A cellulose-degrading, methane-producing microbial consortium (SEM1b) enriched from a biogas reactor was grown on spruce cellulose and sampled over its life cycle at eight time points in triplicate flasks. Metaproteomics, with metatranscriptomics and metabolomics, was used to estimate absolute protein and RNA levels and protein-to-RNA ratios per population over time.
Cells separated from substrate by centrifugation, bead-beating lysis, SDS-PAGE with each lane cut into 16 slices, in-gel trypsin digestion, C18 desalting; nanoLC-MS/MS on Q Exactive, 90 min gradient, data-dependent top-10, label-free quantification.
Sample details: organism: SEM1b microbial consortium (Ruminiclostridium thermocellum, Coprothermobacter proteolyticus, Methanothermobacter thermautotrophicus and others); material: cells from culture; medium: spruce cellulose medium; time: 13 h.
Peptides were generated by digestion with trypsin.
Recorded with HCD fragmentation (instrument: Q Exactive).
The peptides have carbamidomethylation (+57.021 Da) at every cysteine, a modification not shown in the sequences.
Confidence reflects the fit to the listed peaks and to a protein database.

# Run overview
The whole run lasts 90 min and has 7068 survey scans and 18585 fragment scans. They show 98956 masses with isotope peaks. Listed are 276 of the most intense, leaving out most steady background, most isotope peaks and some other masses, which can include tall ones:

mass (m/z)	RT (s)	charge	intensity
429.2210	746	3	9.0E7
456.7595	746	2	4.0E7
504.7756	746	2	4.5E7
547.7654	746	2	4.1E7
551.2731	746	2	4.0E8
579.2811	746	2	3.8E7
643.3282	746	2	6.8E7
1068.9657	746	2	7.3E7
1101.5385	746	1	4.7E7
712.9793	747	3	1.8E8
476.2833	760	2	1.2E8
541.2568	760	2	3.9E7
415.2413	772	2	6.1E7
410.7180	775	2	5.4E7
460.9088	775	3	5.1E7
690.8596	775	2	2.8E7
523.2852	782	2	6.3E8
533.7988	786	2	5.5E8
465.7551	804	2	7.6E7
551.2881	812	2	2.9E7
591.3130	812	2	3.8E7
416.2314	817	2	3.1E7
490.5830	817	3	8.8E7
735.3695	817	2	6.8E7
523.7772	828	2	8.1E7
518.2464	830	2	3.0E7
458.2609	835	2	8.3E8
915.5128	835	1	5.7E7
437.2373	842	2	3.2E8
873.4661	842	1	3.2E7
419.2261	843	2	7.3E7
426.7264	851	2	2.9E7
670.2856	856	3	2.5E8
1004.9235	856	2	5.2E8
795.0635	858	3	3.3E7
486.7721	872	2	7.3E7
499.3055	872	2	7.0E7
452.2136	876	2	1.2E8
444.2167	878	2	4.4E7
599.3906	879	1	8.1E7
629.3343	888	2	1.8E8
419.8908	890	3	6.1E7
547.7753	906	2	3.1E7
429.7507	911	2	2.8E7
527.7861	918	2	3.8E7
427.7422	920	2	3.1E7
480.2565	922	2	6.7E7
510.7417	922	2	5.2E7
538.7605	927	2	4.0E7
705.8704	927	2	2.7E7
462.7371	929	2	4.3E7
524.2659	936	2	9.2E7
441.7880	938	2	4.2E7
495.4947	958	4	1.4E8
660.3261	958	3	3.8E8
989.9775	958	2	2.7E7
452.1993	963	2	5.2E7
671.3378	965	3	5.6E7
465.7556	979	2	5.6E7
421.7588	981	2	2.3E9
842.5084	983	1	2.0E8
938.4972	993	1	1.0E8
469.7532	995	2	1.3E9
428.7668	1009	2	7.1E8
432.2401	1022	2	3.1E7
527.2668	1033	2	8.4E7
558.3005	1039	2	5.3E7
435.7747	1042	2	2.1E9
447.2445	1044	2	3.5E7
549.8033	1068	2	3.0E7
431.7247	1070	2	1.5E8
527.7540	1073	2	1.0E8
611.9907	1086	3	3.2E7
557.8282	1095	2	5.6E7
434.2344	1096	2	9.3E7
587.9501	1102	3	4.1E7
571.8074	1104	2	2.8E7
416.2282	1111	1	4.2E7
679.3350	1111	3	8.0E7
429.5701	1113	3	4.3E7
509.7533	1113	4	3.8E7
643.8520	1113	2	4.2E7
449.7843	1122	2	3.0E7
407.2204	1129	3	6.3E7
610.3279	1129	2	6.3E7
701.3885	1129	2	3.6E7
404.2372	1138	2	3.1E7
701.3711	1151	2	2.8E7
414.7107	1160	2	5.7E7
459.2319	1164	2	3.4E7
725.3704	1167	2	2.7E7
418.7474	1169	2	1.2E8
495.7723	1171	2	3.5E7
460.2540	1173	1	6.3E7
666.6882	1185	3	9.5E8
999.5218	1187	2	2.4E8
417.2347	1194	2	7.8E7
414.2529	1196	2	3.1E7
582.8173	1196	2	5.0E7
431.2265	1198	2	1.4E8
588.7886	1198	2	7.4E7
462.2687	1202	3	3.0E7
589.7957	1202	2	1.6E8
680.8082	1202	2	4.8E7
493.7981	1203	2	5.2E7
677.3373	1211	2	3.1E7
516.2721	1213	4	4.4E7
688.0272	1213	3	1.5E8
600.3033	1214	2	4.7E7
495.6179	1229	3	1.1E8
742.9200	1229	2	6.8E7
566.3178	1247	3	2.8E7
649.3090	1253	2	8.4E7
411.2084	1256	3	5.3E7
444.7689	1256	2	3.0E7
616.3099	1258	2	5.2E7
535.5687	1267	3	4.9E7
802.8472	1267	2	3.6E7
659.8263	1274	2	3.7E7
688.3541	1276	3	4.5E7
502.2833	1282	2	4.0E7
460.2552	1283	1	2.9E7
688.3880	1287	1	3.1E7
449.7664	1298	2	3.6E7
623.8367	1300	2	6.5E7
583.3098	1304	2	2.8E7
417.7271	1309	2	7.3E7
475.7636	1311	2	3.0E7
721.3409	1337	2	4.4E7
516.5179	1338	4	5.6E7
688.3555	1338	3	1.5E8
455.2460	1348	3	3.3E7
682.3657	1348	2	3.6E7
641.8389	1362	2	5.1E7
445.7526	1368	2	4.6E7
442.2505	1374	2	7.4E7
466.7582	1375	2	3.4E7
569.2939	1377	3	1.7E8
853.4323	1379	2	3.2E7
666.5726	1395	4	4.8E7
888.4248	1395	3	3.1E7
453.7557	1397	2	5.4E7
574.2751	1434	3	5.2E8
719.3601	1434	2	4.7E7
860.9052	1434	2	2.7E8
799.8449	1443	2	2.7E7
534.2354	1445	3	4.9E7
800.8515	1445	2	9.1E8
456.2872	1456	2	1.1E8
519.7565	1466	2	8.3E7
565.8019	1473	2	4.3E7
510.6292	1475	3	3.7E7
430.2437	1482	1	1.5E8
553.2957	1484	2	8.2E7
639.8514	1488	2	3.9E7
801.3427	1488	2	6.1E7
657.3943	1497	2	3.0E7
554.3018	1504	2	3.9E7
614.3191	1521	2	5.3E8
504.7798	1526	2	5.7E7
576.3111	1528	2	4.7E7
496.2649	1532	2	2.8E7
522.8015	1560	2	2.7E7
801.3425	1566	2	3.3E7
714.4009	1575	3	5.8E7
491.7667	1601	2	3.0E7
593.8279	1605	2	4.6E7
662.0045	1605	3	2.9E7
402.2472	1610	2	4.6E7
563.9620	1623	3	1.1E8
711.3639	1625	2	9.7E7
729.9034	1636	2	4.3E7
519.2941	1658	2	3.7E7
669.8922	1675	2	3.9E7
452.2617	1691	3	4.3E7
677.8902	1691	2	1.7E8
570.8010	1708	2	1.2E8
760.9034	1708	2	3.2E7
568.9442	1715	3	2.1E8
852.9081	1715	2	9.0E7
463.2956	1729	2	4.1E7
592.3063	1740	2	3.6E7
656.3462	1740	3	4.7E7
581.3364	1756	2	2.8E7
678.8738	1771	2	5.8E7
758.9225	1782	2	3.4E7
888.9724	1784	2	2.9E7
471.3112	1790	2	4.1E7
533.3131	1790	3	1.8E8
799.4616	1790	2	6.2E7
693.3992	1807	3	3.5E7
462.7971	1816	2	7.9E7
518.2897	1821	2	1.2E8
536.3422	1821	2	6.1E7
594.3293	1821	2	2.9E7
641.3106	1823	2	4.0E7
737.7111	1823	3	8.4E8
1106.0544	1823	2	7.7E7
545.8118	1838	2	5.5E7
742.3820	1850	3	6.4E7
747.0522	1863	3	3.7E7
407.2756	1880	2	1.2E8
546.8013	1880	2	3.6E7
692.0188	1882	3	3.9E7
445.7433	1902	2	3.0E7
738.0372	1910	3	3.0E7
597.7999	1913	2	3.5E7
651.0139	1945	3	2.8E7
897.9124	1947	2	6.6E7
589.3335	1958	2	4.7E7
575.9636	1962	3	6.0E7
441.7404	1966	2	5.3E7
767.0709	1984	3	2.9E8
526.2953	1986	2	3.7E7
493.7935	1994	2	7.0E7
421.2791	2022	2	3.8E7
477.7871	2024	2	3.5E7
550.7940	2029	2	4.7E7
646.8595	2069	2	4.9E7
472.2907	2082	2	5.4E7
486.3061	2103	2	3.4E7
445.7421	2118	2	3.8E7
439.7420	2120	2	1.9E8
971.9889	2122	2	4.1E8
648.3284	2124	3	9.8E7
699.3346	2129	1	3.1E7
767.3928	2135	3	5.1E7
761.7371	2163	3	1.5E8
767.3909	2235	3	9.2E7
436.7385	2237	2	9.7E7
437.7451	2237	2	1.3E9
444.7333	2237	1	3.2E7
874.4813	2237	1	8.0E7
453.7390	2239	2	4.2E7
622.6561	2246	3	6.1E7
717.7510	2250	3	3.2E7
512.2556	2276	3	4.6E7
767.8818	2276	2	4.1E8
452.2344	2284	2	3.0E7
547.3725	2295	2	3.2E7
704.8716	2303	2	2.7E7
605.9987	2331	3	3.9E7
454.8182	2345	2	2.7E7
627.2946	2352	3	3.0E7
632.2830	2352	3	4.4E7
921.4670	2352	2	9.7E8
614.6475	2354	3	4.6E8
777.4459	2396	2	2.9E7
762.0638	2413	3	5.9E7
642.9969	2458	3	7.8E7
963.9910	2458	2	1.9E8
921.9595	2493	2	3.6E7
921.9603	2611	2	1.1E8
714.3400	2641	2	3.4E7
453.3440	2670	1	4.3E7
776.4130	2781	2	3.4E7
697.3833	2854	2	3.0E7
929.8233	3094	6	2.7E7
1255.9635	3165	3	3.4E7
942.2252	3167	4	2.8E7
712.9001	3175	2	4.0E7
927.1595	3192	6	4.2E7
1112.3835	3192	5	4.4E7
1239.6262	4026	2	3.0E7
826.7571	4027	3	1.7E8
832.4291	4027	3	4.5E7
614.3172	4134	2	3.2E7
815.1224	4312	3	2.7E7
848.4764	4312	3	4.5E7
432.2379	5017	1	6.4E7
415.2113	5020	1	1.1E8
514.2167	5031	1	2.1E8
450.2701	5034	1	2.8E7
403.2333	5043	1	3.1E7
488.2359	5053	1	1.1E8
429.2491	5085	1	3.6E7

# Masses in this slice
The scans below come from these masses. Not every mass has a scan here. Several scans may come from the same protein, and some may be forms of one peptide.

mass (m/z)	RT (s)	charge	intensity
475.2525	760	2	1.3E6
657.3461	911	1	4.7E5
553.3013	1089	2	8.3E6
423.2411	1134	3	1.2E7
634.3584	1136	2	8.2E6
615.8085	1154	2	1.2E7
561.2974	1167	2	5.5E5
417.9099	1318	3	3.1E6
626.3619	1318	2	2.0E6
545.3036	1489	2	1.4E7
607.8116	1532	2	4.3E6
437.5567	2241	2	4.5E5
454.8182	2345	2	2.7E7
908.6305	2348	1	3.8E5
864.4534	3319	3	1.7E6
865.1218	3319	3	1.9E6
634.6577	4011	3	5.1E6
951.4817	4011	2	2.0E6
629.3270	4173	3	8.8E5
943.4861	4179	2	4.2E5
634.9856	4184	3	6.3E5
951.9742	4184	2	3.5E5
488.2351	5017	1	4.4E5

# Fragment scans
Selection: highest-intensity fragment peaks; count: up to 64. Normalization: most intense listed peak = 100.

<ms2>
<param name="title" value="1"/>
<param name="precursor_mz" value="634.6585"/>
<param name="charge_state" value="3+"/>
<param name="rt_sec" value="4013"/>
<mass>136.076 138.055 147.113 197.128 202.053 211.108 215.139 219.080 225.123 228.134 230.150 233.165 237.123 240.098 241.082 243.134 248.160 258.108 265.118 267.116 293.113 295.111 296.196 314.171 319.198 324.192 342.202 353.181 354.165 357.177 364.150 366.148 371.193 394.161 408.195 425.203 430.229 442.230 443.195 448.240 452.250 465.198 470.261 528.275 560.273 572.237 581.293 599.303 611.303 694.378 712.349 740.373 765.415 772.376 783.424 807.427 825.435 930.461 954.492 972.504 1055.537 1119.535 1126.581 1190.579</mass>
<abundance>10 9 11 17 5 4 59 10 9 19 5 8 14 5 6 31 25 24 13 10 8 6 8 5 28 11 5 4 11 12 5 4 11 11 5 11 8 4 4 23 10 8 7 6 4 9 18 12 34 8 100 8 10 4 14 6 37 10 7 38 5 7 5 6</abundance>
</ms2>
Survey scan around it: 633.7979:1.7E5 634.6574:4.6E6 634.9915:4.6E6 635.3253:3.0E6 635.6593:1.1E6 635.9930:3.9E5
Proposed sequence: ELVQELAM[+15.9949]FLTYEATK
Confidence: very strong, 99%
Peak identities: 136.076 immonium Y; 147.113 y1; 215.139 a2; 219.080 internal AM[+15.9949]; 225.123 b2-H2O; 228.134 internal VQ; 230.150 y2-H2O; 237.123 internal TY-CO; 240.098 internal QE-H2O; 243.134 b2; 248.160 y2; 258.108 internal QE; 265.118 internal TY; 267.116 internal M[+15.9949]F-CO; 293.113 internal YE; 295.111 internal M[+15.9949]F; 314.171 internal ELA; 319.198 y3; 324.192 b3-H2O; 342.202 b3; 353.181 internal QEL-H2O; 357.177 internal VQE; 364.150 internal YEA; 366.148 internal AM[+15.9949]F; 371.193 internal QEL; 394.161 internal TYE; 408.195 internal M[+15.9949]FL; 430.229 y4-H2O; 442.230 internal QELA; 448.240 y4; 452.250 b4-H2O; 465.198 internal TYEA; 470.261 b4; 528.275 y9-CH4SO^2; 560.273 y9^2; 581.293 b5-H2O; 599.303 b5; 611.303 y5; 694.378 b6-H2O; 712.349 y6; 765.415 b7-H2O; 772.376 y13-NH3^2; 783.424 b7; 807.427 y7-H2O; 825.435 y7; 930.461 b8; 954.492 y8-H2O; 972.504 y8; 1055.537 y9-CH4SO; 1119.535 y9; 1126.581 y10-CH4SO; 1190.579 y10

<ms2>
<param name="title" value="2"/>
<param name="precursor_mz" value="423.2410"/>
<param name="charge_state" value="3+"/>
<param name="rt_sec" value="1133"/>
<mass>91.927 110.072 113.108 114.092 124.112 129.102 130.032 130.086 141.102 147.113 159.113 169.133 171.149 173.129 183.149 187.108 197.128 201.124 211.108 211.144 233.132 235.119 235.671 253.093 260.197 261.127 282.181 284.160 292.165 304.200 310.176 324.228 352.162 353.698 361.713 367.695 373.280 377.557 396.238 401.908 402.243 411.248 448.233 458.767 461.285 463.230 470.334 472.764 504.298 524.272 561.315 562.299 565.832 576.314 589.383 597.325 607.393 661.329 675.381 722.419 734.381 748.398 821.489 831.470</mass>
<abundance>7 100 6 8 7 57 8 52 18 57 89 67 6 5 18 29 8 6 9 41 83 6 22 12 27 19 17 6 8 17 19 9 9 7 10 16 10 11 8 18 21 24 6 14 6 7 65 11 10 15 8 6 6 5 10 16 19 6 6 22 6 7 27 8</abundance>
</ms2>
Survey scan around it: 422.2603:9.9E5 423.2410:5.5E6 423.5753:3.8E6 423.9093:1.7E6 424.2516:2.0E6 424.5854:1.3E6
Proposed sequence: M[+15.9949]LSVVDHPLIK
Confidence: very strong, 99%
Peak identities: 110.072 immonium H; 129.102 y1-H2O; 130.086 y1-NH3; 147.113 y1; 159.113 internal SV-CO; 173.129 internal LS-CO; 183.149 internal PL-CO; 187.108 internal SV; 197.128 b2-CH4SO; 201.124 internal LS; 211.144 internal PL; 233.132 a2; 235.119 internal HP; 235.671 y4^2; 253.093 internal DH; 260.197 y2; 261.127 b2; 284.160 b3-CH4SO; 304.200 y5^2; 324.228 internal PLI; 352.162 internal VDH; 361.713 y6^2; 373.280 y3; 401.908 p-CH4SO^3; 402.243 y7-H2O^2; 411.248 y7^2; 461.285 internal HPLI; 463.230 internal DHPL; 470.334 y4; 504.298 y9^2; 597.325 b6-CH4SO; 607.393 y5; 661.329 b6; 722.419 y6; 734.381 b7-CH4SO; 821.489 y7

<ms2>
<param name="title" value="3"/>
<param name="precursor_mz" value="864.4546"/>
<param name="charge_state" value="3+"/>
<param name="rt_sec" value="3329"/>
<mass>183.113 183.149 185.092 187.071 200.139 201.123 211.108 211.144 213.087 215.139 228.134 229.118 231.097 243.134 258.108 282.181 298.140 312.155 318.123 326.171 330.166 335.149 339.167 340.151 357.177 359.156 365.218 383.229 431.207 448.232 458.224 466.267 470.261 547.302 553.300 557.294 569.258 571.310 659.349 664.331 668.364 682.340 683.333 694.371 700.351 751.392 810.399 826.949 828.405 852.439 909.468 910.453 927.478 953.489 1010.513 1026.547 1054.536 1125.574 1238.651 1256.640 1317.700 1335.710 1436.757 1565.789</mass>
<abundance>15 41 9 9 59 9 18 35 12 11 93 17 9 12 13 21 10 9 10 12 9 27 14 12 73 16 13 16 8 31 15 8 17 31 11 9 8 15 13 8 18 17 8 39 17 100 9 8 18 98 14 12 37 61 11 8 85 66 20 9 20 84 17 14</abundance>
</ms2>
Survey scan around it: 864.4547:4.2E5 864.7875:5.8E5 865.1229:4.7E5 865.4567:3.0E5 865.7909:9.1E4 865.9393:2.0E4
Proposed sequence: NLELTEQVVETPLATTTGFVLCR
Confidence: very strong, 99%
Peak identities: 183.149 internal PL-CO; 200.139 a2; 201.123 internal VE-CO; 211.108 b2-NH3; 211.144 internal PL; 213.087 internal TE-H2O; 215.139 internal LT; 228.134 b2; 229.118 internal VE; 231.097 internal TE; 243.134 internal LE; 258.108 internal EQ; 282.181 internal PLA; 312.155 internal VET-H2O; 318.123 y2-NH3; 330.166 internal VET; 335.149 y2; 339.167 b3-H2O; 340.151 b3-NH3; 357.177 b3; 359.156 internal TEQ; 383.229 internal TPLA; 431.207 y3-NH3; 448.232 y3; 458.224 internal TEQV; 470.261 b4; 547.302 y4; 553.300 b5-H2O; 571.310 b5; 659.349 y12-H2O^2; 668.364 y12^2; 682.340 b6-H2O; 694.371 y5; 700.351 b6; 751.392 y6; 810.399 b7-H2O; 828.405 b7; 852.439 y7; 909.468 b8-H2O; 910.453 b8-NH3; 927.478 b8; 953.489 y8; 1026.547 b9; 1054.536 y9; 1125.574 y10; 1238.651 y11; 1256.640 b11; 1317.700 y12-H2O; 1335.710 y12; 1436.757 y13; 1565.789 y14

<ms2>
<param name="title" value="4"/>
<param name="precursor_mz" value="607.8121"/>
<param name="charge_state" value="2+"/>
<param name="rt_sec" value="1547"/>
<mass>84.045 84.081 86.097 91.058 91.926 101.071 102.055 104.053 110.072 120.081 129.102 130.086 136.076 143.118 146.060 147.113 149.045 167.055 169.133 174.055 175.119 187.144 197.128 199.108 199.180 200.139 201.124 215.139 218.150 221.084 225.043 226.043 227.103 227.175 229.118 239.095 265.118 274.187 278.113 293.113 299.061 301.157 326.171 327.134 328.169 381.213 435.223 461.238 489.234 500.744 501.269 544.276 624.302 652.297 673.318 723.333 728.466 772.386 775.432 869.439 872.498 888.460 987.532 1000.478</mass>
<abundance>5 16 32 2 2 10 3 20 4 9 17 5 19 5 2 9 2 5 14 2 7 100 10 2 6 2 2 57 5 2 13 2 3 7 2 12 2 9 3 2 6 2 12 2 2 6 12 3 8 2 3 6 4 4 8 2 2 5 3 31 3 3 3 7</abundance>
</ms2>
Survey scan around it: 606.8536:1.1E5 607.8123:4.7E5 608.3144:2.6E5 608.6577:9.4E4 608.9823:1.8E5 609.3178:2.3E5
Proposed sequence: TLMPVEYYAK
Confidence: very strong, 99%
Peak identities: 84.045 immonium E-H2O; 84.081 immonium K-NH3; 86.097 immonium L/I; 102.055 immonium E; 104.053 immonium M; 129.102 y1-H2O; 130.086 y1-NH3; 136.076 immonium Y; 147.113 y1; 187.144 a2; 197.128 b2-H2O; 200.139 y2-H2O; 201.124 y2-NH3; 215.139 b2; 218.150 y2; 229.118 internal VE; 265.118 internal EY-CO; 293.113 internal EY; 326.171 internal PVE; 327.134 internal YY; 328.169 b3-H2O; 381.213 y3; 435.223 y7^2; 489.234 internal PVEY; 500.744 y8^2; 544.276 y4; 652.297 internal PVEYY; 673.318 y5; 723.333 internal PVEYYA; 772.386 y6; 869.439 y7; 1000.478 y8

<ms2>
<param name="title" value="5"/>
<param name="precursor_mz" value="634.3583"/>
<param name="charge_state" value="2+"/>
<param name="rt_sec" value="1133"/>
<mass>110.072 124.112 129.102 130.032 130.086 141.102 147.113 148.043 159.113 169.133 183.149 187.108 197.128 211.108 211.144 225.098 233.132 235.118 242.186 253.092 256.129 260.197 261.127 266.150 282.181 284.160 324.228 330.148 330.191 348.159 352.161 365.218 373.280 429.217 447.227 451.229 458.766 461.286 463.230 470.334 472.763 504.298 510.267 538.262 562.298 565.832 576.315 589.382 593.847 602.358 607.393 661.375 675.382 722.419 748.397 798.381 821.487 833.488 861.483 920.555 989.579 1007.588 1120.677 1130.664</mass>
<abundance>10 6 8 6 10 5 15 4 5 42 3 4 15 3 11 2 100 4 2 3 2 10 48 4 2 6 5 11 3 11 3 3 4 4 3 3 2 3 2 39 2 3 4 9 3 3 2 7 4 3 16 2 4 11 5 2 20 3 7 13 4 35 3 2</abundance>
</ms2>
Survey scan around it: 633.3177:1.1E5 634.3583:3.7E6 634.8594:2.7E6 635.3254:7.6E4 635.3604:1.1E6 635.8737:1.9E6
Same neutral mass as scan 2, at another charge and at about the same time. Recurring here: that scan's y1, y2, y3, y4, y5, y6, y7 and y9^2.
Proposed sequence: M[+15.9949]LSVVDHPLIK
Confidence: very strong, 99%
Peak identities: 110.072 immonium H; 129.102 y1-H2O; 130.086 y1-NH3; 147.113 y1; 159.113 internal SV-CO; 183.149 internal PL-CO; 187.108 internal SV; 197.128 b2-CH4SO; 211.144 internal PL; 225.098 internal DH-CO; 233.132 a2; 235.118 internal HP; 242.186 y2-H2O; 253.092 internal DH; 260.197 y2; 261.127 b2; 284.160 b3-CH4SO; 324.228 internal PLI; 330.148 b3-H2O; 348.159 b3; 352.161 internal VDH; 373.280 y3; 429.217 b4-H2O; 447.227 b4; 451.229 internal VVDH; 461.286 internal HPLI; 463.230 internal DHPL; 470.334 y4; 504.298 y9^2; 602.358 p-CH4SO^2; 607.393 y5; 722.419 y6; 798.381 b7; 821.487 y7; 920.555 y8; 989.579 y9-H2O; 1007.588 y9; 1120.677 y10

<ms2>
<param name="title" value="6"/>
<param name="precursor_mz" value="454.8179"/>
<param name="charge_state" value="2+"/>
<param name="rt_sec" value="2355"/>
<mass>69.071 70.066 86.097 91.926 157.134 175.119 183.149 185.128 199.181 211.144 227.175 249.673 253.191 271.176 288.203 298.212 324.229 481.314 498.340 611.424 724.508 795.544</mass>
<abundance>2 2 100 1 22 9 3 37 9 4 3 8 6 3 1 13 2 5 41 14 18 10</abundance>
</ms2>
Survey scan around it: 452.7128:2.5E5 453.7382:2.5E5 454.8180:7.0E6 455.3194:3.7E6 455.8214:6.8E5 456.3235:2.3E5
Proposed sequence: IAIIPILR
Confidence: very strong, 99%
Peak identities: 70.066 immonium P; 86.097 immonium L/I; 157.134 a2; 175.119 y1; 183.149 internal IP-CO; 185.128 b2; 199.181 internal II-CO; 211.144 internal IP; 227.175 internal II; 249.673 y4^2; 271.176 y2-NH3; 288.203 y2; 298.212 b3; 324.229 internal IIP; 481.314 y4-NH3; 498.340 y4; 611.424 y5; 724.508 y6; 795.544 y7

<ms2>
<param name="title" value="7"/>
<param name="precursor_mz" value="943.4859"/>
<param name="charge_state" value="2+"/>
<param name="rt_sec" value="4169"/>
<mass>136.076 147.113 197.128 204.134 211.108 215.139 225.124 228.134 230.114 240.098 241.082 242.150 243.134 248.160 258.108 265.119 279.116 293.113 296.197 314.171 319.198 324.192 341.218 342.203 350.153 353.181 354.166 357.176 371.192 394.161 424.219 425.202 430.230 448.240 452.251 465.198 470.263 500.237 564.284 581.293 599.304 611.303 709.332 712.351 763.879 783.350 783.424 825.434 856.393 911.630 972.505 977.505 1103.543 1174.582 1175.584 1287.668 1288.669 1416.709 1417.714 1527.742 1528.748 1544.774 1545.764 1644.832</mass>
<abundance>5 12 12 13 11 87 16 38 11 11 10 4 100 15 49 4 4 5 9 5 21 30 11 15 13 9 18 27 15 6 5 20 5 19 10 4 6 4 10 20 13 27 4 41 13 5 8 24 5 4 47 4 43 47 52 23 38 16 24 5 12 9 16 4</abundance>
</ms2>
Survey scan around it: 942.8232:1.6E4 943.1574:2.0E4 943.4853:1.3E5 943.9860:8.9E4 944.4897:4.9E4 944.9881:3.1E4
Against scan 1, the neutral mass is about 16.00 Da lighter. The peaks in common include scan 1's y1, y2, y3, y4, y5, y6, y7 and y8. Moved by the same mass: that scan's y9 to 1103.543, y10 to 1174.582.
Proposed sequence: ELVQELAMFLTYEATK
Confidence: very strong, 99%
Peak identities: 136.076 immonium Y; 147.113 y1; 215.139 a2; 225.124 b2-H2O; 228.134 internal VQ; 230.114 internal QE-CO; 240.098 internal QE-H2O; 243.134 b2; 248.160 y2; 258.108 internal QE; 265.119 internal TY; 279.116 internal MF; 293.113 internal YE; 314.171 internal ELA; 319.198 y3; 324.192 b3-H2O; 341.218 internal LVQ; 342.203 b3; 350.153 internal AMF; 353.181 internal QEL-H2O; 357.176 internal VQE; 371.192 internal QEL; 394.161 internal TYE; 430.230 y4-H2O; 448.240 y4; 452.251 b4-H2O; 465.198 internal TYEA; 470.263 b4; 581.293 b5-H2O; 599.304 b5; 611.303 y5; 712.351 y6; 763.879 y13-H2O^2; 783.424 b7; 825.434 y7; 972.505 y8; 1103.543 y9; 1174.582 y10; 1175.584 y10 iso1; 1287.668 y11; 1416.709 y12; 1417.714 y12 iso1; 1527.742 y13-NH3; 1544.774 y13

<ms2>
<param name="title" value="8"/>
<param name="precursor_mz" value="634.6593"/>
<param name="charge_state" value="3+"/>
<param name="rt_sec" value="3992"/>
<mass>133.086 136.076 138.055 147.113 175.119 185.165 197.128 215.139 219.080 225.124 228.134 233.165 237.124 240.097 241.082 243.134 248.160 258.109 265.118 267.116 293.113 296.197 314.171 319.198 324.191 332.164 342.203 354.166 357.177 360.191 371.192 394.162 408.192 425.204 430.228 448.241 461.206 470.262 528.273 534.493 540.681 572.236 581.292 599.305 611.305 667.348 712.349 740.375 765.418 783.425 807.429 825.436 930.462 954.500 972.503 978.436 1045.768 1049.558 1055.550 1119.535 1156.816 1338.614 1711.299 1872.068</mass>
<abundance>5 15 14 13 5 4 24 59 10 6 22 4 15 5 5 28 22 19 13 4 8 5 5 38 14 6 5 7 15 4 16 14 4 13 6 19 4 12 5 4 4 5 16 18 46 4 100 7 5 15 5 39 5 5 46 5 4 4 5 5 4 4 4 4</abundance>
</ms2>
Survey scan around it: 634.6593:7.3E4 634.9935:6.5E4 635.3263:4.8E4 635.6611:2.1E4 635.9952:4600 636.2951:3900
Same precursor as scan 1 and at about the same time. Shared peaks include that scan's y2, y3, y4, y5, y6, y7, y8 and y9.
Proposed sequence: ELVQELAM[+15.9949]FLTYEATK
Confidence: very strong, 99%
Peak identities: 136.076 immonium Y; 147.113 y1; 215.139 a2; 219.080 internal AM[+15.9949]; 225.124 b2-H2O; 228.134 internal VQ; 237.124 internal TY-CO; 240.097 internal QE-H2O; 243.134 b2; 248.160 y2; 258.109 internal QE; 265.118 internal TY; 293.113 internal YE; 314.171 internal ELA; 319.198 y3; 324.191 b3-H2O; 332.164 internal LAM[+15.9949]; 342.203 b3; 357.177 internal VQE; 371.192 internal QEL; 394.162 internal TYE; 408.192 internal M[+15.9949]FL; 430.228 y4-H2O; 448.241 y4; 461.206 internal ELAM[+15.9949]; 470.262 b4; 581.292 b5-H2O; 599.305 b5; 611.305 y5; 712.349 y6; 765.418 b7-H2O; 783.425 b7; 807.429 y7-H2O; 825.436 y7; 930.462 b8; 954.500 y8-H2O; 972.503 y8; 1119.535 y9

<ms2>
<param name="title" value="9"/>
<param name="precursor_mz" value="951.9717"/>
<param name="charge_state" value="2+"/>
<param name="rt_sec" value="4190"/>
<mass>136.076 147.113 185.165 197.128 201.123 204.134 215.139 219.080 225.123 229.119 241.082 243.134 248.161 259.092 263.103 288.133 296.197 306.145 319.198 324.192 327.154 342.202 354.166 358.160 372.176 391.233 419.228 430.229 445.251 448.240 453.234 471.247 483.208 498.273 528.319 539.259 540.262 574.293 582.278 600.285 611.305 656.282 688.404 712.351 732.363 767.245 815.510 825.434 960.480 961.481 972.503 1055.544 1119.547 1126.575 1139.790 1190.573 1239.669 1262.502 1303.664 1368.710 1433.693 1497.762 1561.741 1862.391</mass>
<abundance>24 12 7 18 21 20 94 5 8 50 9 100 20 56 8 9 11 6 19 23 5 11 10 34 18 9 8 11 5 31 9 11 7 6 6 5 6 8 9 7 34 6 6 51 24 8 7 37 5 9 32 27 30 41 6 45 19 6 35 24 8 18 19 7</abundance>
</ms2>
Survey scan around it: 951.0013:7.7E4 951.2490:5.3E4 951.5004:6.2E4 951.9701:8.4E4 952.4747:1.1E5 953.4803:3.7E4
Relative to scan 8, the neutral mass is about 0.97 Da heavier. The peaks in common include that scan's y2, y3, y4, y5, y6, y7, y8 and y9. Moved by the same mass: that scan's b4 to 471.247, b5 to 600.285.
Proposed sequence: ELVQ[+0.9840]ELAM[+15.9949]FLTYEATK
Confidence: very strong, 99%
Peak identities: 136.076 immonium Y; 147.113 y1; 201.123 internal VQ[+0.9840]-CO; 215.139 a2; 219.080 internal AM[+15.9949]; 225.123 b2-H2O; 229.119 internal VQ[+0.9840]; 241.082 internal Q[+0.9840]E-H2O; 243.134 b2; 248.161 y2; 259.092 internal Q[+0.9840]E; 319.198 y3; 324.192 b3-H2O; 342.202 b3; 354.166 internal Q[+0.9840]EL-H2O; 358.160 internal VQ[+0.9840]E; 372.176 internal Q[+0.9840]EL; 430.229 y4-H2O; 448.240 y4; 453.234 b4-H2O; 471.247 b4; 582.278 b5-H2O; 600.285 b5; 611.305 y5; 712.351 y6; 825.434 y7; 972.503 y8; 1055.544 y9-CH4SO; 1119.547 y9; 1126.575 y10-CH4SO; 1190.573 y10; 1239.669 y11-CH4SO; 1303.664 y11; 1368.710 y12-CH4SO; 1561.741 y13

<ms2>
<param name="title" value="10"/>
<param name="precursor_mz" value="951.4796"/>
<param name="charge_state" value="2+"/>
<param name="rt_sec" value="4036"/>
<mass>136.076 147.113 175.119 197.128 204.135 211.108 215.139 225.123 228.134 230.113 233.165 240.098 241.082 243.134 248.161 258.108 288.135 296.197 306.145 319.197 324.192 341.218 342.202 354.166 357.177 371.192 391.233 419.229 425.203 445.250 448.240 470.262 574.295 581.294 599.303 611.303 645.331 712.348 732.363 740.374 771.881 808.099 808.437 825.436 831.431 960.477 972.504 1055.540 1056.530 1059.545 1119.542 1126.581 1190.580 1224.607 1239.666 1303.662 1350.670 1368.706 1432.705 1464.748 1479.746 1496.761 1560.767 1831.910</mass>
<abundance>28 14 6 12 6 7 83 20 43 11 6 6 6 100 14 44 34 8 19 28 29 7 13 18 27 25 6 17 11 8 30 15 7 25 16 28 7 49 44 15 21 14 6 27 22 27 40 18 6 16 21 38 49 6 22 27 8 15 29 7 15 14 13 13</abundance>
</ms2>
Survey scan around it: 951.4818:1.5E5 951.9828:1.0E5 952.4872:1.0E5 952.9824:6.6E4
The same neutral mass as scan 1, in a different charge state and at about the same time. Recurring here: that scan's y3, y4, y5, y6, y7, y8, y9 and y10.
Proposed sequence: ELVQELAM[+15.9949]FLTYEATK
Confidence: very strong, 99%
Peak identities: 136.076 immonium Y; 147.113 y1; 215.139 a2; 225.123 b2-H2O; 228.134 internal VQ; 230.113 internal QE-CO; 240.098 internal QE-H2O; 243.134 b2; 248.161 y2; 258.108 internal QE; 319.197 y3; 324.192 b3-H2O; 341.218 internal LVQ; 342.202 b3; 357.177 internal VQE; 371.192 internal QEL; 448.240 y4; 470.262 b4; 581.294 b5-H2O; 599.303 b5; 611.303 y5; 712.348 y6; 771.881 y13-H2O^2; 825.436 y7; 972.504 y8; 1055.540 y9-CH4SO; 1119.542 y9; 1126.581 y10-CH4SO; 1190.580 y10; 1239.666 y11-CH4SO; 1303.662 y11; 1368.706 y12-CH4SO; 1432.705 y12; 1496.761 y13-CH4SO; 1560.767 y13

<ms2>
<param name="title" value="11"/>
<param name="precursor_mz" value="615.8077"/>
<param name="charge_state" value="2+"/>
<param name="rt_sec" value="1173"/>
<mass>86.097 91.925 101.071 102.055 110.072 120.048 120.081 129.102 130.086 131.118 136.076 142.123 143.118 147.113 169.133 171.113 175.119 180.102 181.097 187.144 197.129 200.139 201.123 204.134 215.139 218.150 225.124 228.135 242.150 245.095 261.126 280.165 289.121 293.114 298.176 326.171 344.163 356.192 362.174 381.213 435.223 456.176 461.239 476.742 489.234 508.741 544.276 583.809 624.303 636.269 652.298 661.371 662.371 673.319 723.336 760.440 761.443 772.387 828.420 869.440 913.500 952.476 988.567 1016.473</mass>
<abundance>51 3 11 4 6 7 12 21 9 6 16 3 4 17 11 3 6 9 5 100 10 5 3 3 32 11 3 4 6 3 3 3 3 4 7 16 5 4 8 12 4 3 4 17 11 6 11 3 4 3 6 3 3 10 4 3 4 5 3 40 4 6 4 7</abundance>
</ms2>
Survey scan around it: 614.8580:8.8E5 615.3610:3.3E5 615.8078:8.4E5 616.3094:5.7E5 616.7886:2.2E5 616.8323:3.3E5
Against scan 4, this peptide measures about 15.99 Da heavier. The peaks in common include that scan's y1, y2, y3, y4, y5, y6, y7 and y7^2. Shifted by that mass, divided by the ion's charge: that scan's y8 to 1016.473, y8^2 to 508.741.
Proposed sequence: TLM[+15.9949]PVEYYAK
Confidence: very strong, 99%
Peak identities: 86.097 immonium L/I; 102.055 immonium E; 129.102 y1-H2O; 130.086 y1-NH3; 136.076 immonium Y; 147.113 y1; 187.144 a2; 197.129 b2-H2O; 200.139 y2-H2O; 201.123 y2-NH3; 215.139 b2; 218.150 y2; 245.095 internal M[+15.9949]P; 261.126 internal LM[+15.9949]; 293.114 internal EY; 298.176 b3-CH4SO; 326.171 internal PVE; 344.163 b3-H2O; 362.174 b3; 381.213 y3; 435.223 y7^2; 456.176 internal EYY; 476.742 y8-CH4SO^2; 489.234 internal PVEY; 508.741 y8^2; 544.276 y4; 583.809 p-CH4SO^2; 652.298 internal PVEYY; 673.319 y5; 723.336 internal PVEYYA; 772.387 y6; 869.440 y7; 952.476 y8-CH4SO; 1016.473 y8

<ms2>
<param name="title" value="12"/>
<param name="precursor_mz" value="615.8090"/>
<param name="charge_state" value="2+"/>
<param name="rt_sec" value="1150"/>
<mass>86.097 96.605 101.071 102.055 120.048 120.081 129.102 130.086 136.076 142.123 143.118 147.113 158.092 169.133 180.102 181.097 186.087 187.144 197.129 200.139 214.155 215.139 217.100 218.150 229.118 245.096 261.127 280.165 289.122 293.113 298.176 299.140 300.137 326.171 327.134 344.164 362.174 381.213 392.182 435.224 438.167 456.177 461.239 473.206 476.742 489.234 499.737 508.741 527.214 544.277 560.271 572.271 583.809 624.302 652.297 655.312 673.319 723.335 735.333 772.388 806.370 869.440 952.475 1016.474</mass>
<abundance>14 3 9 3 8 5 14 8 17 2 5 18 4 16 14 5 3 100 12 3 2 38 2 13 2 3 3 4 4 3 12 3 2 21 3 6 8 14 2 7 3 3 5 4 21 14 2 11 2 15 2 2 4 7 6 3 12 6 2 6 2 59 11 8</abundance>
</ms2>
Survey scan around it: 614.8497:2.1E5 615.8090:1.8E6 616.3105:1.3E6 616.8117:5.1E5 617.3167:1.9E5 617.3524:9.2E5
The same precursor as scan 11 and at about the same time. The peaks in common include scan 11's y3, y4, y5, y6, y7, y7^2, y8 and y8^2.
Proposed sequence: TLM[+15.9949]PVEYYAK
Confidence: very strong, 99%
Peak identities: 86.097 immonium L/I; 102.055 immonium E; 129.102 y1-H2O; 130.086 y1-NH3; 136.076 immonium Y; 147.113 y1; 187.144 a2; 197.129 b2-H2O; 200.139 y2-H2O; 215.139 b2; 217.100 internal M[+15.9949]P-CO; 218.150 y2; 229.118 internal VE; 245.096 internal M[+15.9949]P; 261.127 internal LM[+15.9949]; 293.113 internal EY; 298.176 b3-CH4SO; 299.140 internal YY-CO; 326.171 internal PVE; 327.134 internal YY; 344.164 b3-H2O; 362.174 b3; 381.213 y3; 392.182 internal VEY; 435.224 y7^2; 438.167 internal EYY-H2O; 456.177 internal EYY; 473.206 internal M[+15.9949]PVE; 476.742 y8-CH4SO^2; 489.234 internal PVEY; 499.737 y8-H2O^2; 508.741 y8^2; 527.214 internal EYYA; 544.277 y4; 583.809 p-CH4SO^2; 652.297 internal PVEYY; 655.312 y5-H2O; 673.319 y5; 723.335 internal PVEYYA; 772.388 y6; 869.440 y7; 952.475 y8-CH4SO; 1016.474 y8

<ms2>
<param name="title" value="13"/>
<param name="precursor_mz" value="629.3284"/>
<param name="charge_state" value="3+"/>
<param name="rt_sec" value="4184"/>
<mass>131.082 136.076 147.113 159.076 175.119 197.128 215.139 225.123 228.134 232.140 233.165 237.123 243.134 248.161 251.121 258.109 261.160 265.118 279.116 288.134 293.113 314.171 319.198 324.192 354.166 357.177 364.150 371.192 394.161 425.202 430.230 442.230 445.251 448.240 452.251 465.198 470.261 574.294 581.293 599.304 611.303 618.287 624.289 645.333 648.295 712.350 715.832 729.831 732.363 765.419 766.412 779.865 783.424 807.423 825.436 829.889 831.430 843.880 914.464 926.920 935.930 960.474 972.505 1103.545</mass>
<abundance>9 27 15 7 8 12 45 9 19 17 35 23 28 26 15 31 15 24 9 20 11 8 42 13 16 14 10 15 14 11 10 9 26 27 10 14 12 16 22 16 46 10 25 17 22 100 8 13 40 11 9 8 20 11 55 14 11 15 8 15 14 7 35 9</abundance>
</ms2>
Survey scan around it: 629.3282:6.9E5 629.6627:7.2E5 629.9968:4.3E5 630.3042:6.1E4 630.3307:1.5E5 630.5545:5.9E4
The same neutral mass as scan 7, at another charge and at about the same time. The peaks in common include scan 7's y2, y3, y4, y5, y6, y7, y8 and y9.
Proposed sequence: ELVQELAMFLTYEATK
Confidence: very strong, 99%
Peak identities: 136.076 immonium Y; 147.113 y1; 215.139 a2; 225.123 b2-H2O; 228.134 internal VQ; 233.165 internal FL-CO; 237.123 internal TY-CO; 243.134 b2; 248.161 y2; 251.121 internal MF-CO; 258.109 internal QE; 261.160 internal FL; 265.118 internal TY; 279.116 internal MF; 293.113 internal YE; 314.171 internal ELA; 319.198 y3; 324.192 b3-H2O; 357.177 internal VQE; 364.150 internal YEA; 371.192 internal QEL; 394.161 internal TYE; 430.230 y4-H2O; 442.230 internal QELA; 448.240 y4; 452.251 b4-H2O; 465.198 internal TYEA; 470.261 b4; 581.293 b5-H2O; 599.304 b5; 611.303 y5; 712.350 y6; 765.419 b7-H2O; 783.424 b7; 807.423 y7-H2O; 825.436 y7; 914.464 b8; 972.505 y8; 1103.545 y9

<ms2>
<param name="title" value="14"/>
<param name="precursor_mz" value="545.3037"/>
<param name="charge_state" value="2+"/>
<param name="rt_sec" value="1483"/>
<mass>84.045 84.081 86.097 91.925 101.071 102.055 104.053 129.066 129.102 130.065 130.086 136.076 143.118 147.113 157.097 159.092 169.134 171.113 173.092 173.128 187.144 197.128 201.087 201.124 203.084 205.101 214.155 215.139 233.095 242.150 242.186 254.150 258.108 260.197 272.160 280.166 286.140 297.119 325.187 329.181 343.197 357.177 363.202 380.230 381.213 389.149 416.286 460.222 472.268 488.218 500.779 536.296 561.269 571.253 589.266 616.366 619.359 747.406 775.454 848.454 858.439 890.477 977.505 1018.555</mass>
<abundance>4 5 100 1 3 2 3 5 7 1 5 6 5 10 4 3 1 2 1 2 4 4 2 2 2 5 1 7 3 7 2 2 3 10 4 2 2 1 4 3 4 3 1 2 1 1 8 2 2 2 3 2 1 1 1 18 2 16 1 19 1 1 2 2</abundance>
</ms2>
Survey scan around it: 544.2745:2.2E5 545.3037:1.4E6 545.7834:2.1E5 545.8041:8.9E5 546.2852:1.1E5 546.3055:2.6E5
Proposed sequence: AGLTMAEGVLK
Confidence: very strong, 99%
Peak identities: 84.045 immonium E-H2O; 84.081 immonium K-NH3; 86.097 immonium L/I; 101.071 a2; 102.055 immonium E; 104.053 immonium M; 129.066 b2; 129.102 y1-H2O; 130.086 y1-NH3; 143.118 internal GL-CO; 147.113 y1; 157.097 internal GV; 171.113 internal GL; 173.092 internal AE-CO; 187.144 internal LT-CO; 197.128 internal LT-H2O; 201.087 internal AE; 203.084 internal MA; 205.101 internal TM-CO; 214.155 a3; 215.139 internal LT; 233.095 internal TM; 242.150 b3; 242.186 y2-H2O; 254.150 internal GLT-H2O; 258.108 internal AEG; 260.197 y2; 272.160 internal GLT; 286.140 internal EGV; 325.187 b4-H2O; 343.197 b4; 357.177 internal AEGV; 389.149 internal MAEG; 416.286 y4; 472.268 y9-H2O^2; 500.779 y10-H2O^2; 536.296 p-H2O^2; 616.366 y6; 747.406 y7; 848.454 y8; 1018.555 y10

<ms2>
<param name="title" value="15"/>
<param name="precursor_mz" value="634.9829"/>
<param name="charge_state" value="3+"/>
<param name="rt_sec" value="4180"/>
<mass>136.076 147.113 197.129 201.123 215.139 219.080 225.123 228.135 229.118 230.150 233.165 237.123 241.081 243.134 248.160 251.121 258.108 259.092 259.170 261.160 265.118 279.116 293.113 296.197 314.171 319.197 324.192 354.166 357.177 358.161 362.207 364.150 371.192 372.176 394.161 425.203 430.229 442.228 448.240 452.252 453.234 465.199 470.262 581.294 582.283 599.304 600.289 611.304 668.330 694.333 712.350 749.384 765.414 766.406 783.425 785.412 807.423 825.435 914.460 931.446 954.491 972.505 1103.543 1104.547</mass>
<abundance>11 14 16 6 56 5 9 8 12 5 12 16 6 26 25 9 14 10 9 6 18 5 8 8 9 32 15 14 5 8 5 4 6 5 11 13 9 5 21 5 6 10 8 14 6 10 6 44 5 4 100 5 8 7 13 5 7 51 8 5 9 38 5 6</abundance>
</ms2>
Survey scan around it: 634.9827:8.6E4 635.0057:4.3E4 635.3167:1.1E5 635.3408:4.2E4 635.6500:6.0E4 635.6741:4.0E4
Proposed sequence: ELVQELAM[+15.9949]FLTYEATK via the M+1 peak
Confidence: strong, 90%
Peak identities: 136.076 immonium Y; 147.113 y1; 215.139 a2; 219.080 internal AM[+15.9949]; 225.123 b2-H2O; 228.135 internal VQ; 230.150 y2-H2O; 233.165 internal FL-CO; 237.123 internal TY-CO; 243.134 b2; 248.160 y2; 258.108 internal QE; 261.160 internal FL; 265.118 internal TY; 293.113 internal YE; 314.171 internal ELA; 319.197 y3; 324.192 b3-H2O; 357.177 internal VQE; 362.207 internal FLT; 364.150 internal YEA; 371.192 internal QEL; 394.161 internal TYE; 430.229 y4-H2O; 442.228 internal QELA; 448.240 y4; 452.252 b4-H2O; 453.234 b4-NH3; 465.199 internal TYEA; 470.262 b4; 581.294 b5-H2O; 599.304 b5; 611.304 y5; 712.350 y6; 765.414 b7-H2O; 783.425 b7; 807.423 y7-H2O; 825.435 y7; 954.491 y8-H2O; 972.505 y8

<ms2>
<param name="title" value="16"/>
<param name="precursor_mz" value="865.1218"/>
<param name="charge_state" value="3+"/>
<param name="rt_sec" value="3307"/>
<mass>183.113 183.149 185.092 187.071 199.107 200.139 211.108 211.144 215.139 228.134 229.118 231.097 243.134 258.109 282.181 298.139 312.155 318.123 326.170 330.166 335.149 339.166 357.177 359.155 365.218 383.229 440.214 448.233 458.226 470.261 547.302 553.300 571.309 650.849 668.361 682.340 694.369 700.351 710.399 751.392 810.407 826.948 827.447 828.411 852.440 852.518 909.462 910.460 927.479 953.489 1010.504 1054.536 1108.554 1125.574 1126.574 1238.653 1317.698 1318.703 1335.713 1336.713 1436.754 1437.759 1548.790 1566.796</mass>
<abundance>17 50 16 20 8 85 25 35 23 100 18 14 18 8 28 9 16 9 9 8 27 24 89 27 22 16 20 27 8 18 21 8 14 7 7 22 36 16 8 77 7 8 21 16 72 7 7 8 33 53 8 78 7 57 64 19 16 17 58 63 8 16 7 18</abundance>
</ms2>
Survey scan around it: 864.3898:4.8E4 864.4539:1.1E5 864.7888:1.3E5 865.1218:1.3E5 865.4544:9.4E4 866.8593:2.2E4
Proposed sequence: NLELTEQVVETPLATTTGFVLCR via the M+2 peak
Confidence: very strong, 99%
Peak identities: 183.149 internal PL-CO; 199.107 internal TP; 200.139 a2; 211.108 b2-NH3; 211.144 internal PL; 215.139 internal LT; 228.134 b2; 229.118 internal VE; 231.097 internal TE; 243.134 internal LE; 258.109 internal EQ; 282.181 internal PLA; 312.155 internal VET-H2O; 318.123 y2-NH3; 330.166 internal VET; 335.149 y2; 339.166 b3-H2O; 357.177 b3; 359.155 internal TEQ; 383.229 internal TPLA; 448.233 y3; 458.226 internal TEQV; 470.261 b4; 547.302 y4; 553.300 b5-H2O; 571.309 b5; 668.361 y12^2; 682.340 b6-H2O; 694.369 y5; 700.351 b6; 751.392 y6; 810.407 b7-H2O; 828.411 b7; 852.440 y7; 909.462 b8-H2O; 910.460 b8-NH3; 927.479 b8; 953.489 y8; 1054.536 y9; 1108.554 y10-NH3; 1125.574 y10; 1126.574 y10 iso1; 1238.653 y11; 1317.698 y12-H2O; 1318.703 y12-H2O iso1; 1335.713 y12; 1336.713 y12 iso1; 1436.754 y13; 1437.759 y13 iso1

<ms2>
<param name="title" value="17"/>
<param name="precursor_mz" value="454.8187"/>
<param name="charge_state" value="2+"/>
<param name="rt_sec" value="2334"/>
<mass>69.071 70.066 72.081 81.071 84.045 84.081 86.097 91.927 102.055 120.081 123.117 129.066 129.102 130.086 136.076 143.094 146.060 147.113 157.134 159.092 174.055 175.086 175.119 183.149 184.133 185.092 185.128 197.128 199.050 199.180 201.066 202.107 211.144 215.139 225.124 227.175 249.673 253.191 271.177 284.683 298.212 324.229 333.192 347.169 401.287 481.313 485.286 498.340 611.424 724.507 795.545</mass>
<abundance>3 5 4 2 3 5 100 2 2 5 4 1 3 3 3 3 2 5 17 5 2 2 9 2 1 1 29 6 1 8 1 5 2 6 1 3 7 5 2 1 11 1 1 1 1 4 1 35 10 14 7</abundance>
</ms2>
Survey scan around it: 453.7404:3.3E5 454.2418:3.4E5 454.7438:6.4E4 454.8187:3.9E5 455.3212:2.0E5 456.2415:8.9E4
Same precursor as scan 6 and at about the same time. Recurring here: that scan's b2, b3, y1, y4, y4^2, y5, y6 and y7.
Proposed sequence: IAIIPILR
Confidence: very strong, 99%
Peak identities: 70.066 immonium P; 86.097 immonium L/I; 157.134 a2; 175.119 y1; 183.149 internal IP-CO; 185.128 b2; 199.180 internal II-CO; 211.144 internal IP; 227.175 internal II; 249.673 y4^2; 271.177 y2-NH3; 298.212 b3; 324.229 internal IIP; 401.287 y3; 481.313 y4-NH3; 498.340 y4; 611.424 y5; 724.507 y6; 795.545 y7

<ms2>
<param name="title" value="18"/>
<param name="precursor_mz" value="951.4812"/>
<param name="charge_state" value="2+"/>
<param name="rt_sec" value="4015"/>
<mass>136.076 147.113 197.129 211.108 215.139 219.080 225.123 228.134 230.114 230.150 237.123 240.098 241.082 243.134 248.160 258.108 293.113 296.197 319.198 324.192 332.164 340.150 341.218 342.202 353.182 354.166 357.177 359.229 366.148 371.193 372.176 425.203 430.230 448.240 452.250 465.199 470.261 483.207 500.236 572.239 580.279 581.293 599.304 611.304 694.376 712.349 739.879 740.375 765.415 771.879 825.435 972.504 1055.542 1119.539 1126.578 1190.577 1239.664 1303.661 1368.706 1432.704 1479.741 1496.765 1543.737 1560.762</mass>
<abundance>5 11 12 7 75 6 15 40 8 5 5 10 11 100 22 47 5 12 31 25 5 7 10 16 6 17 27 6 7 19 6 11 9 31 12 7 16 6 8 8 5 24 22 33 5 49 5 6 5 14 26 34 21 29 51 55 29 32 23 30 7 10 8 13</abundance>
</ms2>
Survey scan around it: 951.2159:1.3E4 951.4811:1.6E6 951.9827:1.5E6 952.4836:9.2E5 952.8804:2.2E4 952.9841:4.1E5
Same precursor as scan 10 and at about the same time. Recurring here: that scan's y6, y7, y8, y9, y10, y11, y12 and y13.
Proposed sequence: ELVQELAM[+15.9949]FLTYEATK
Confidence: very strong, 99%
Peak identities: 136.076 immonium Y; 147.113 y1; 215.139 a2; 219.080 internal AM[+15.9949]; 225.123 b2-H2O; 228.134 internal VQ; 230.114 internal QE-CO; 230.150 y2-H2O; 240.098 internal QE-H2O; 243.134 b2; 248.160 y2; 258.108 internal QE; 293.113 internal YE; 319.198 y3; 324.192 b3-H2O; 332.164 internal LAM[+15.9949]; 341.218 internal LVQ; 342.202 b3; 353.182 internal QEL-H2O; 357.177 internal VQE; 366.148 internal AM[+15.9949]F; 371.193 internal QEL; 430.230 y4-H2O; 448.240 y4; 452.250 b4-H2O; 465.199 internal TYEA; 470.261 b4; 581.293 b5-H2O; 599.304 b5; 611.304 y5; 694.376 b6-H2O; 712.349 y6; 765.415 b7-H2O; 771.879 y13-H2O^2; 825.435 y7; 972.504 y8; 1055.542 y9-CH4SO; 1119.539 y9; 1126.578 y10-CH4SO; 1190.577 y10; 1239.664 y11-CH4SO; 1303.661 y11; 1368.706 y12-CH4SO; 1432.704 y12; 1496.765 y13-CH4SO; 1543.737 y13-NH3; 1560.762 y13

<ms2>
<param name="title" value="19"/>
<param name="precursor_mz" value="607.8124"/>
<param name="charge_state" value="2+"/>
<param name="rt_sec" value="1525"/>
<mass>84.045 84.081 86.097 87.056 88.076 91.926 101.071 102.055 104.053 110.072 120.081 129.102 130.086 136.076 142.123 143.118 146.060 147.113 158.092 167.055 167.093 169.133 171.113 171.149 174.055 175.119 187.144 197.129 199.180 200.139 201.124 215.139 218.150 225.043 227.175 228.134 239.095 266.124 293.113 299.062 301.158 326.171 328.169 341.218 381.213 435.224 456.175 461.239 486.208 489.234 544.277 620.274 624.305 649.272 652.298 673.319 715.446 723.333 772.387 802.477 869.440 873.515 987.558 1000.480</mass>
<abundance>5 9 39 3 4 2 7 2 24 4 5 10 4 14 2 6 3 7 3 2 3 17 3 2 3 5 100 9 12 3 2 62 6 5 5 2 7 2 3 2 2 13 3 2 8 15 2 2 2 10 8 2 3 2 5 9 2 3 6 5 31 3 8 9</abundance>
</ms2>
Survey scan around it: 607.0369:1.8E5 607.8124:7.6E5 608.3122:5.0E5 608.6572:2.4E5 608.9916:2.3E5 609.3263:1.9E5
Same precursor as scan 4 and at about the same time. Recurring here: that scan's y2, y3, y4, y5, y6, y7, y7^2 and y8.
Proposed sequence: TLMPVEYYAK
Confidence: very strong, 99%
Peak identities: 84.045 immonium E-H2O; 84.081 immonium K-NH3; 86.097 immonium L/I; 102.055 immonium E; 104.053 immonium M; 129.102 y1-H2O; 130.086 y1-NH3; 136.076 immonium Y; 147.113 y1; 187.144 a2; 197.129 b2-H2O; 200.139 y2-H2O; 201.124 y2-NH3; 215.139 b2; 218.150 y2; 293.113 internal EY; 326.171 internal PVE; 328.169 b3-H2O; 381.213 y3; 435.224 y7^2; 456.175 internal EYY; 489.234 internal PVEY; 544.277 y4; 652.298 internal PVEYY; 673.319 y5; 723.333 internal PVEYYA; 772.387 y6; 869.440 y7; 1000.480 y8

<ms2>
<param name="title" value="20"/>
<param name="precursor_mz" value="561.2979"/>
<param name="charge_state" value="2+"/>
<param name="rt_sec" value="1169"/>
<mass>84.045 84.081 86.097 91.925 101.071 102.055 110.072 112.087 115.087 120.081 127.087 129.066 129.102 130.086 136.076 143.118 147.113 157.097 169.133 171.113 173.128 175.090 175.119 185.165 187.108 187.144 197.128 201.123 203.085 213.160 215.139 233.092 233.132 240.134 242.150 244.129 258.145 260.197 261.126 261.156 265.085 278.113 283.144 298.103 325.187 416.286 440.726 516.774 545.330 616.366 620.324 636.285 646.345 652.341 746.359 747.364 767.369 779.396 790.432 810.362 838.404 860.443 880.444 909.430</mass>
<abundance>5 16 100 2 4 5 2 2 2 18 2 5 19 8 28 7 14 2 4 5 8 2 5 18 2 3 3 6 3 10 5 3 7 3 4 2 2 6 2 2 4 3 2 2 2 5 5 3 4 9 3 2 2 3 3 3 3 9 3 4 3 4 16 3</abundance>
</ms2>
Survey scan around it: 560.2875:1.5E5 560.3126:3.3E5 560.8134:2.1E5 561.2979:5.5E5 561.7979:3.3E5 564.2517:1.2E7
Relative to scan 14, the neutral mass is about 31.99 Da heavier. The peaks in common include scan 14's b2, b3, y1, y2, y4 and y6. Shifted by that mass: scan 14's y7 to 779.396, y8 to 880.444.
Proposed sequence: AGLTM[+31.9898]AEGVLK
Confidence: strong, 90%
Peak identities: 84.045 immonium E-H2O; 84.081 immonium K-NH3; 86.097 immonium L/I; 101.071 a2; 102.055 immonium E; 129.066 b2; 129.102 y1-H2O; 130.086 y1-NH3; 143.118 internal GL-CO; 147.113 y1; 157.097 internal GV; 171.113 internal GL; 185.165 internal VL-CO; 187.144 internal LT-CO; 197.128 internal LT-H2O; 213.160 internal VL; 215.139 internal LT; 242.150 b3; 260.197 y2; 265.085 internal TM[+31.9898]; 325.187 b4-H2O; 416.286 y4; 440.726 y8^2; 516.774 y10-H2O^2; 545.330 y5; 616.366 y6; 779.396 y7; 880.444 y8

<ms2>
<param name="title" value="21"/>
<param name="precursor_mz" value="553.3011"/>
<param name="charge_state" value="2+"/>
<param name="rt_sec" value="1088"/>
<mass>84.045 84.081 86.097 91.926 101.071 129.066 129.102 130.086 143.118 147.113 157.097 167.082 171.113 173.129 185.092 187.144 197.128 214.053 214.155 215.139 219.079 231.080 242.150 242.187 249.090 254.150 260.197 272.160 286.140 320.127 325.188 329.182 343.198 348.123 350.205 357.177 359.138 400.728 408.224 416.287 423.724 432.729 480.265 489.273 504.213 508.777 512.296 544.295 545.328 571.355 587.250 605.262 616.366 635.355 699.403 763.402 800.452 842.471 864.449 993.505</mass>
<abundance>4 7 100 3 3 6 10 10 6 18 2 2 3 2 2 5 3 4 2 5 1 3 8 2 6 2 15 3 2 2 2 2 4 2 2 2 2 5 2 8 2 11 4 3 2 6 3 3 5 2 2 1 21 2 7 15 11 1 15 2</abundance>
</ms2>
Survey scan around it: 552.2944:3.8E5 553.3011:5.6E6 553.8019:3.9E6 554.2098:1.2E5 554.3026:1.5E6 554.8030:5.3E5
Compared with scan 14, the neutral mass is about 15.99 Da heavier. Recurring here: scan 14's b2, b3, b4, y1, y2, y4 and y6. Moved by the same mass: that scan's y7 to 763.402, y8 to 864.449.
Proposed sequence: AGLTM[+15.9949]AEGVLK
Confidence: very strong, 99%
Peak identities: 84.045 immonium E-H2O; 84.081 immonium K-NH3; 86.097 immonium L/I; 101.071 a2; 129.066 b2; 129.102 y1-H2O; 130.086 y1-NH3; 143.118 internal GL-CO; 147.113 y1; 157.097 internal GV; 171.113 internal GL; 187.144 internal LT-CO; 197.128 internal LT-H2O; 214.155 a3; 215.139 internal LT; 219.079 internal M[+15.9949]A; 231.080 internal TM[+15.9949]-H2O; 242.150 b3; 242.187 y2-H2O; 249.090 internal TM[+15.9949]; 254.150 internal GLT-H2O; 260.197 y2; 272.160 internal GLT; 286.140 internal EGV; 320.127 internal TM[+15.9949]A; 325.188 b4-H2O; 343.198 b4; 348.123 internal M[+15.9949]AE; 357.177 internal AEGV; 400.728 y8-CH4SO^2; 416.287 y4; 423.724 y8-H2O^2; 432.729 y8^2; 480.265 y9-H2O^2; 489.273 y9^2; 508.777 y10-H2O^2; 544.295 p-H2O^2; 545.328 y5; 616.366 y6; 699.403 y7-CH4SO; 763.402 y7; 800.452 y8-CH4SO; 864.449 y8

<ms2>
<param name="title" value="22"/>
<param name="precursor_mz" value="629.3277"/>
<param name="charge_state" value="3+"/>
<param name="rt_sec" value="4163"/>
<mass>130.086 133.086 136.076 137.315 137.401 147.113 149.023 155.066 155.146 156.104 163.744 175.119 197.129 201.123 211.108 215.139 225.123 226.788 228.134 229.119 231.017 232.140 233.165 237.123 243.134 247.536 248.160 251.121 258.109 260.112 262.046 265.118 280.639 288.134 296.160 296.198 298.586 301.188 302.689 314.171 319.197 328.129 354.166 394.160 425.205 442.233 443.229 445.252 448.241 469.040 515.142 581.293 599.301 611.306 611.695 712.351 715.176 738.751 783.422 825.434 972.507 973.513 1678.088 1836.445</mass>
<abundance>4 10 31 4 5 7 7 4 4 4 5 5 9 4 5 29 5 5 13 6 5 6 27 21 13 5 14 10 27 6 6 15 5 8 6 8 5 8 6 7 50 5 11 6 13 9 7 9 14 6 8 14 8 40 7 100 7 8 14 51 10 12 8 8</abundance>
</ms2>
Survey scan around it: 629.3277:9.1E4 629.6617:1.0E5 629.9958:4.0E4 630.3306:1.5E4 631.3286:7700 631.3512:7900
Same precursor as scan 13 and at about the same time. Shared peaks include scan 13's y1, y2, y3, y4, y5, y6, y7 and y8.
Proposed sequence: ELVQELAMFLTYEATK
Confidence: very strong, 99%
Peak identities: 130.086 y1-NH3; 136.076 immonium Y; 147.113 y1; 215.139 a2; 225.123 b2-H2O; 228.134 internal VQ; 237.123 internal TY-CO; 243.134 b2; 248.160 y2; 258.109 internal QE; 265.118 internal TY; 296.160 internal ELA-H2O; 301.188 y3-H2O; 314.171 internal ELA; 319.197 y3; 394.160 internal TYE; 442.233 internal QELA; 448.241 y4; 581.293 b5-H2O; 599.301 b5; 611.306 y5; 712.351 y6; 783.422 b7; 825.434 y7; 972.507 y8

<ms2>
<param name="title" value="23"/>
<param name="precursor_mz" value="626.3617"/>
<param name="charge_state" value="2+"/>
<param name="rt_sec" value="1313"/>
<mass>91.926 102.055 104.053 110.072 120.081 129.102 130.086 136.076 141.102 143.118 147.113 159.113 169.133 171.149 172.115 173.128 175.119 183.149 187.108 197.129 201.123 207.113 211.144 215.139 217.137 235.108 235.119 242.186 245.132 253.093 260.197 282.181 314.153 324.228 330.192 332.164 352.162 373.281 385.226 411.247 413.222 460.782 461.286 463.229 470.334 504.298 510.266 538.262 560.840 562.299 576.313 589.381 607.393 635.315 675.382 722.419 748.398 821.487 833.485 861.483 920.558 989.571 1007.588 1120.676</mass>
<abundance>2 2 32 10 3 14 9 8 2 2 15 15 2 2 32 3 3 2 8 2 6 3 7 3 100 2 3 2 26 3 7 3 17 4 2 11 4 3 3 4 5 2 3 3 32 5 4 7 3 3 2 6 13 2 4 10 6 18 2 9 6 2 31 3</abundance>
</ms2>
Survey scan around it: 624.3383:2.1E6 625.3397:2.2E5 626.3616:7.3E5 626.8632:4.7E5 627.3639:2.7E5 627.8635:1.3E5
Relative to scan 2, the neutral mass is about 15.99 Da lighter. Shared peaks include that scan's y2, y3, y4, y5, y6, y7, y7^2 and y9^2. Shifted by that mass: scan 2's b2 to 245.132.
Proposed sequence: MLSVVDHPLIK
Confidence: very strong, 99%
Peak identities: 104.053 immonium M; 110.072 immonium H; 129.102 y1-H2O; 130.086 y1-NH3; 147.113 y1; 159.113 internal SV-CO; 173.128 internal LS-CO; 183.149 internal PL-CO; 187.108 internal SV; 201.123 internal LS; 211.144 internal PL; 217.137 a2; 235.119 internal HP; 242.186 y2-H2O; 245.132 b2; 253.093 internal DH; 260.197 y2; 314.153 b3-H2O; 324.228 internal PLI; 332.164 b3; 352.162 internal VDH; 373.281 y3; 411.247 y7^2; 413.222 b4-H2O; 460.782 y8^2; 461.286 internal HPLI; 463.229 internal DHPL; 470.334 y4; 504.298 y9^2; 560.840 y10^2; 607.393 y5; 722.419 y6; 821.487 y7; 920.558 y8; 989.571 y9-H2O; 1007.588 y9; 1120.676 y10

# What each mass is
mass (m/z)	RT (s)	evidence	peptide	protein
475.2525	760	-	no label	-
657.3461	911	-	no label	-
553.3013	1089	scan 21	AGLTM[+15.9949]AEGVLK	upp
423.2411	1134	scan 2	M[+15.9949]LSVVDHPLIK	upp
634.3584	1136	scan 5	M[+15.9949]LSVVDHPLIK	upp
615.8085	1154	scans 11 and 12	TLM[+15.9949]PVEYYAK	upp
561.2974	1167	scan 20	AGLTM[+31.9898]AEGVLK	upp
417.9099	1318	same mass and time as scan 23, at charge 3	MLSVVDHPLIK	upp
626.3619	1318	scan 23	MLSVVDHPLIK	upp
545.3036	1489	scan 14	AGLTMAEGVLK	upp
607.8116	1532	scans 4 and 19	TLMPVEYYAK	upp
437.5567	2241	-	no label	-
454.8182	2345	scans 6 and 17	IAIIPILR	upp
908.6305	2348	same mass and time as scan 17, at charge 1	IAIIPILR	upp
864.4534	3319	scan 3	NLELTEQVVETPLATTTGFVLCR	upp
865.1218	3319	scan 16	NLELTEQVVETPLATTTGFVLCR via the M+2 peak	upp
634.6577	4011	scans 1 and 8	ELVQELAM[+15.9949]FLTYEATK	upp
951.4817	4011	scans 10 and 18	ELVQELAM[+15.9949]FLTYEATK	upp
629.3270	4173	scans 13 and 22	ELVQELAMFLTYEATK	upp
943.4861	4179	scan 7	ELVQELAMFLTYEATK	upp
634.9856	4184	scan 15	ELVQELAM[+15.9949]FLTYEATK via the M+1 peak	upp
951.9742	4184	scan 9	ELVQ[+0.9840]ELAM[+15.9949]FLTYEATK	upp
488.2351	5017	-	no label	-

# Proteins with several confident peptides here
- Scans 1, 2, 3, 4, 5, 6, 7, 8, 9, 10, 11, 12, 13, 14, 15, 16, 17, 18, 19, 20, 21, 22 and 23: 6 peptides of Uracil phosphoribosyltransferase (upp, B5Y8G7, Coprothermobacter proteolyticus). These scans cover residues 1-11, 29-67, 69-87 and 105-114 of its 205 residues.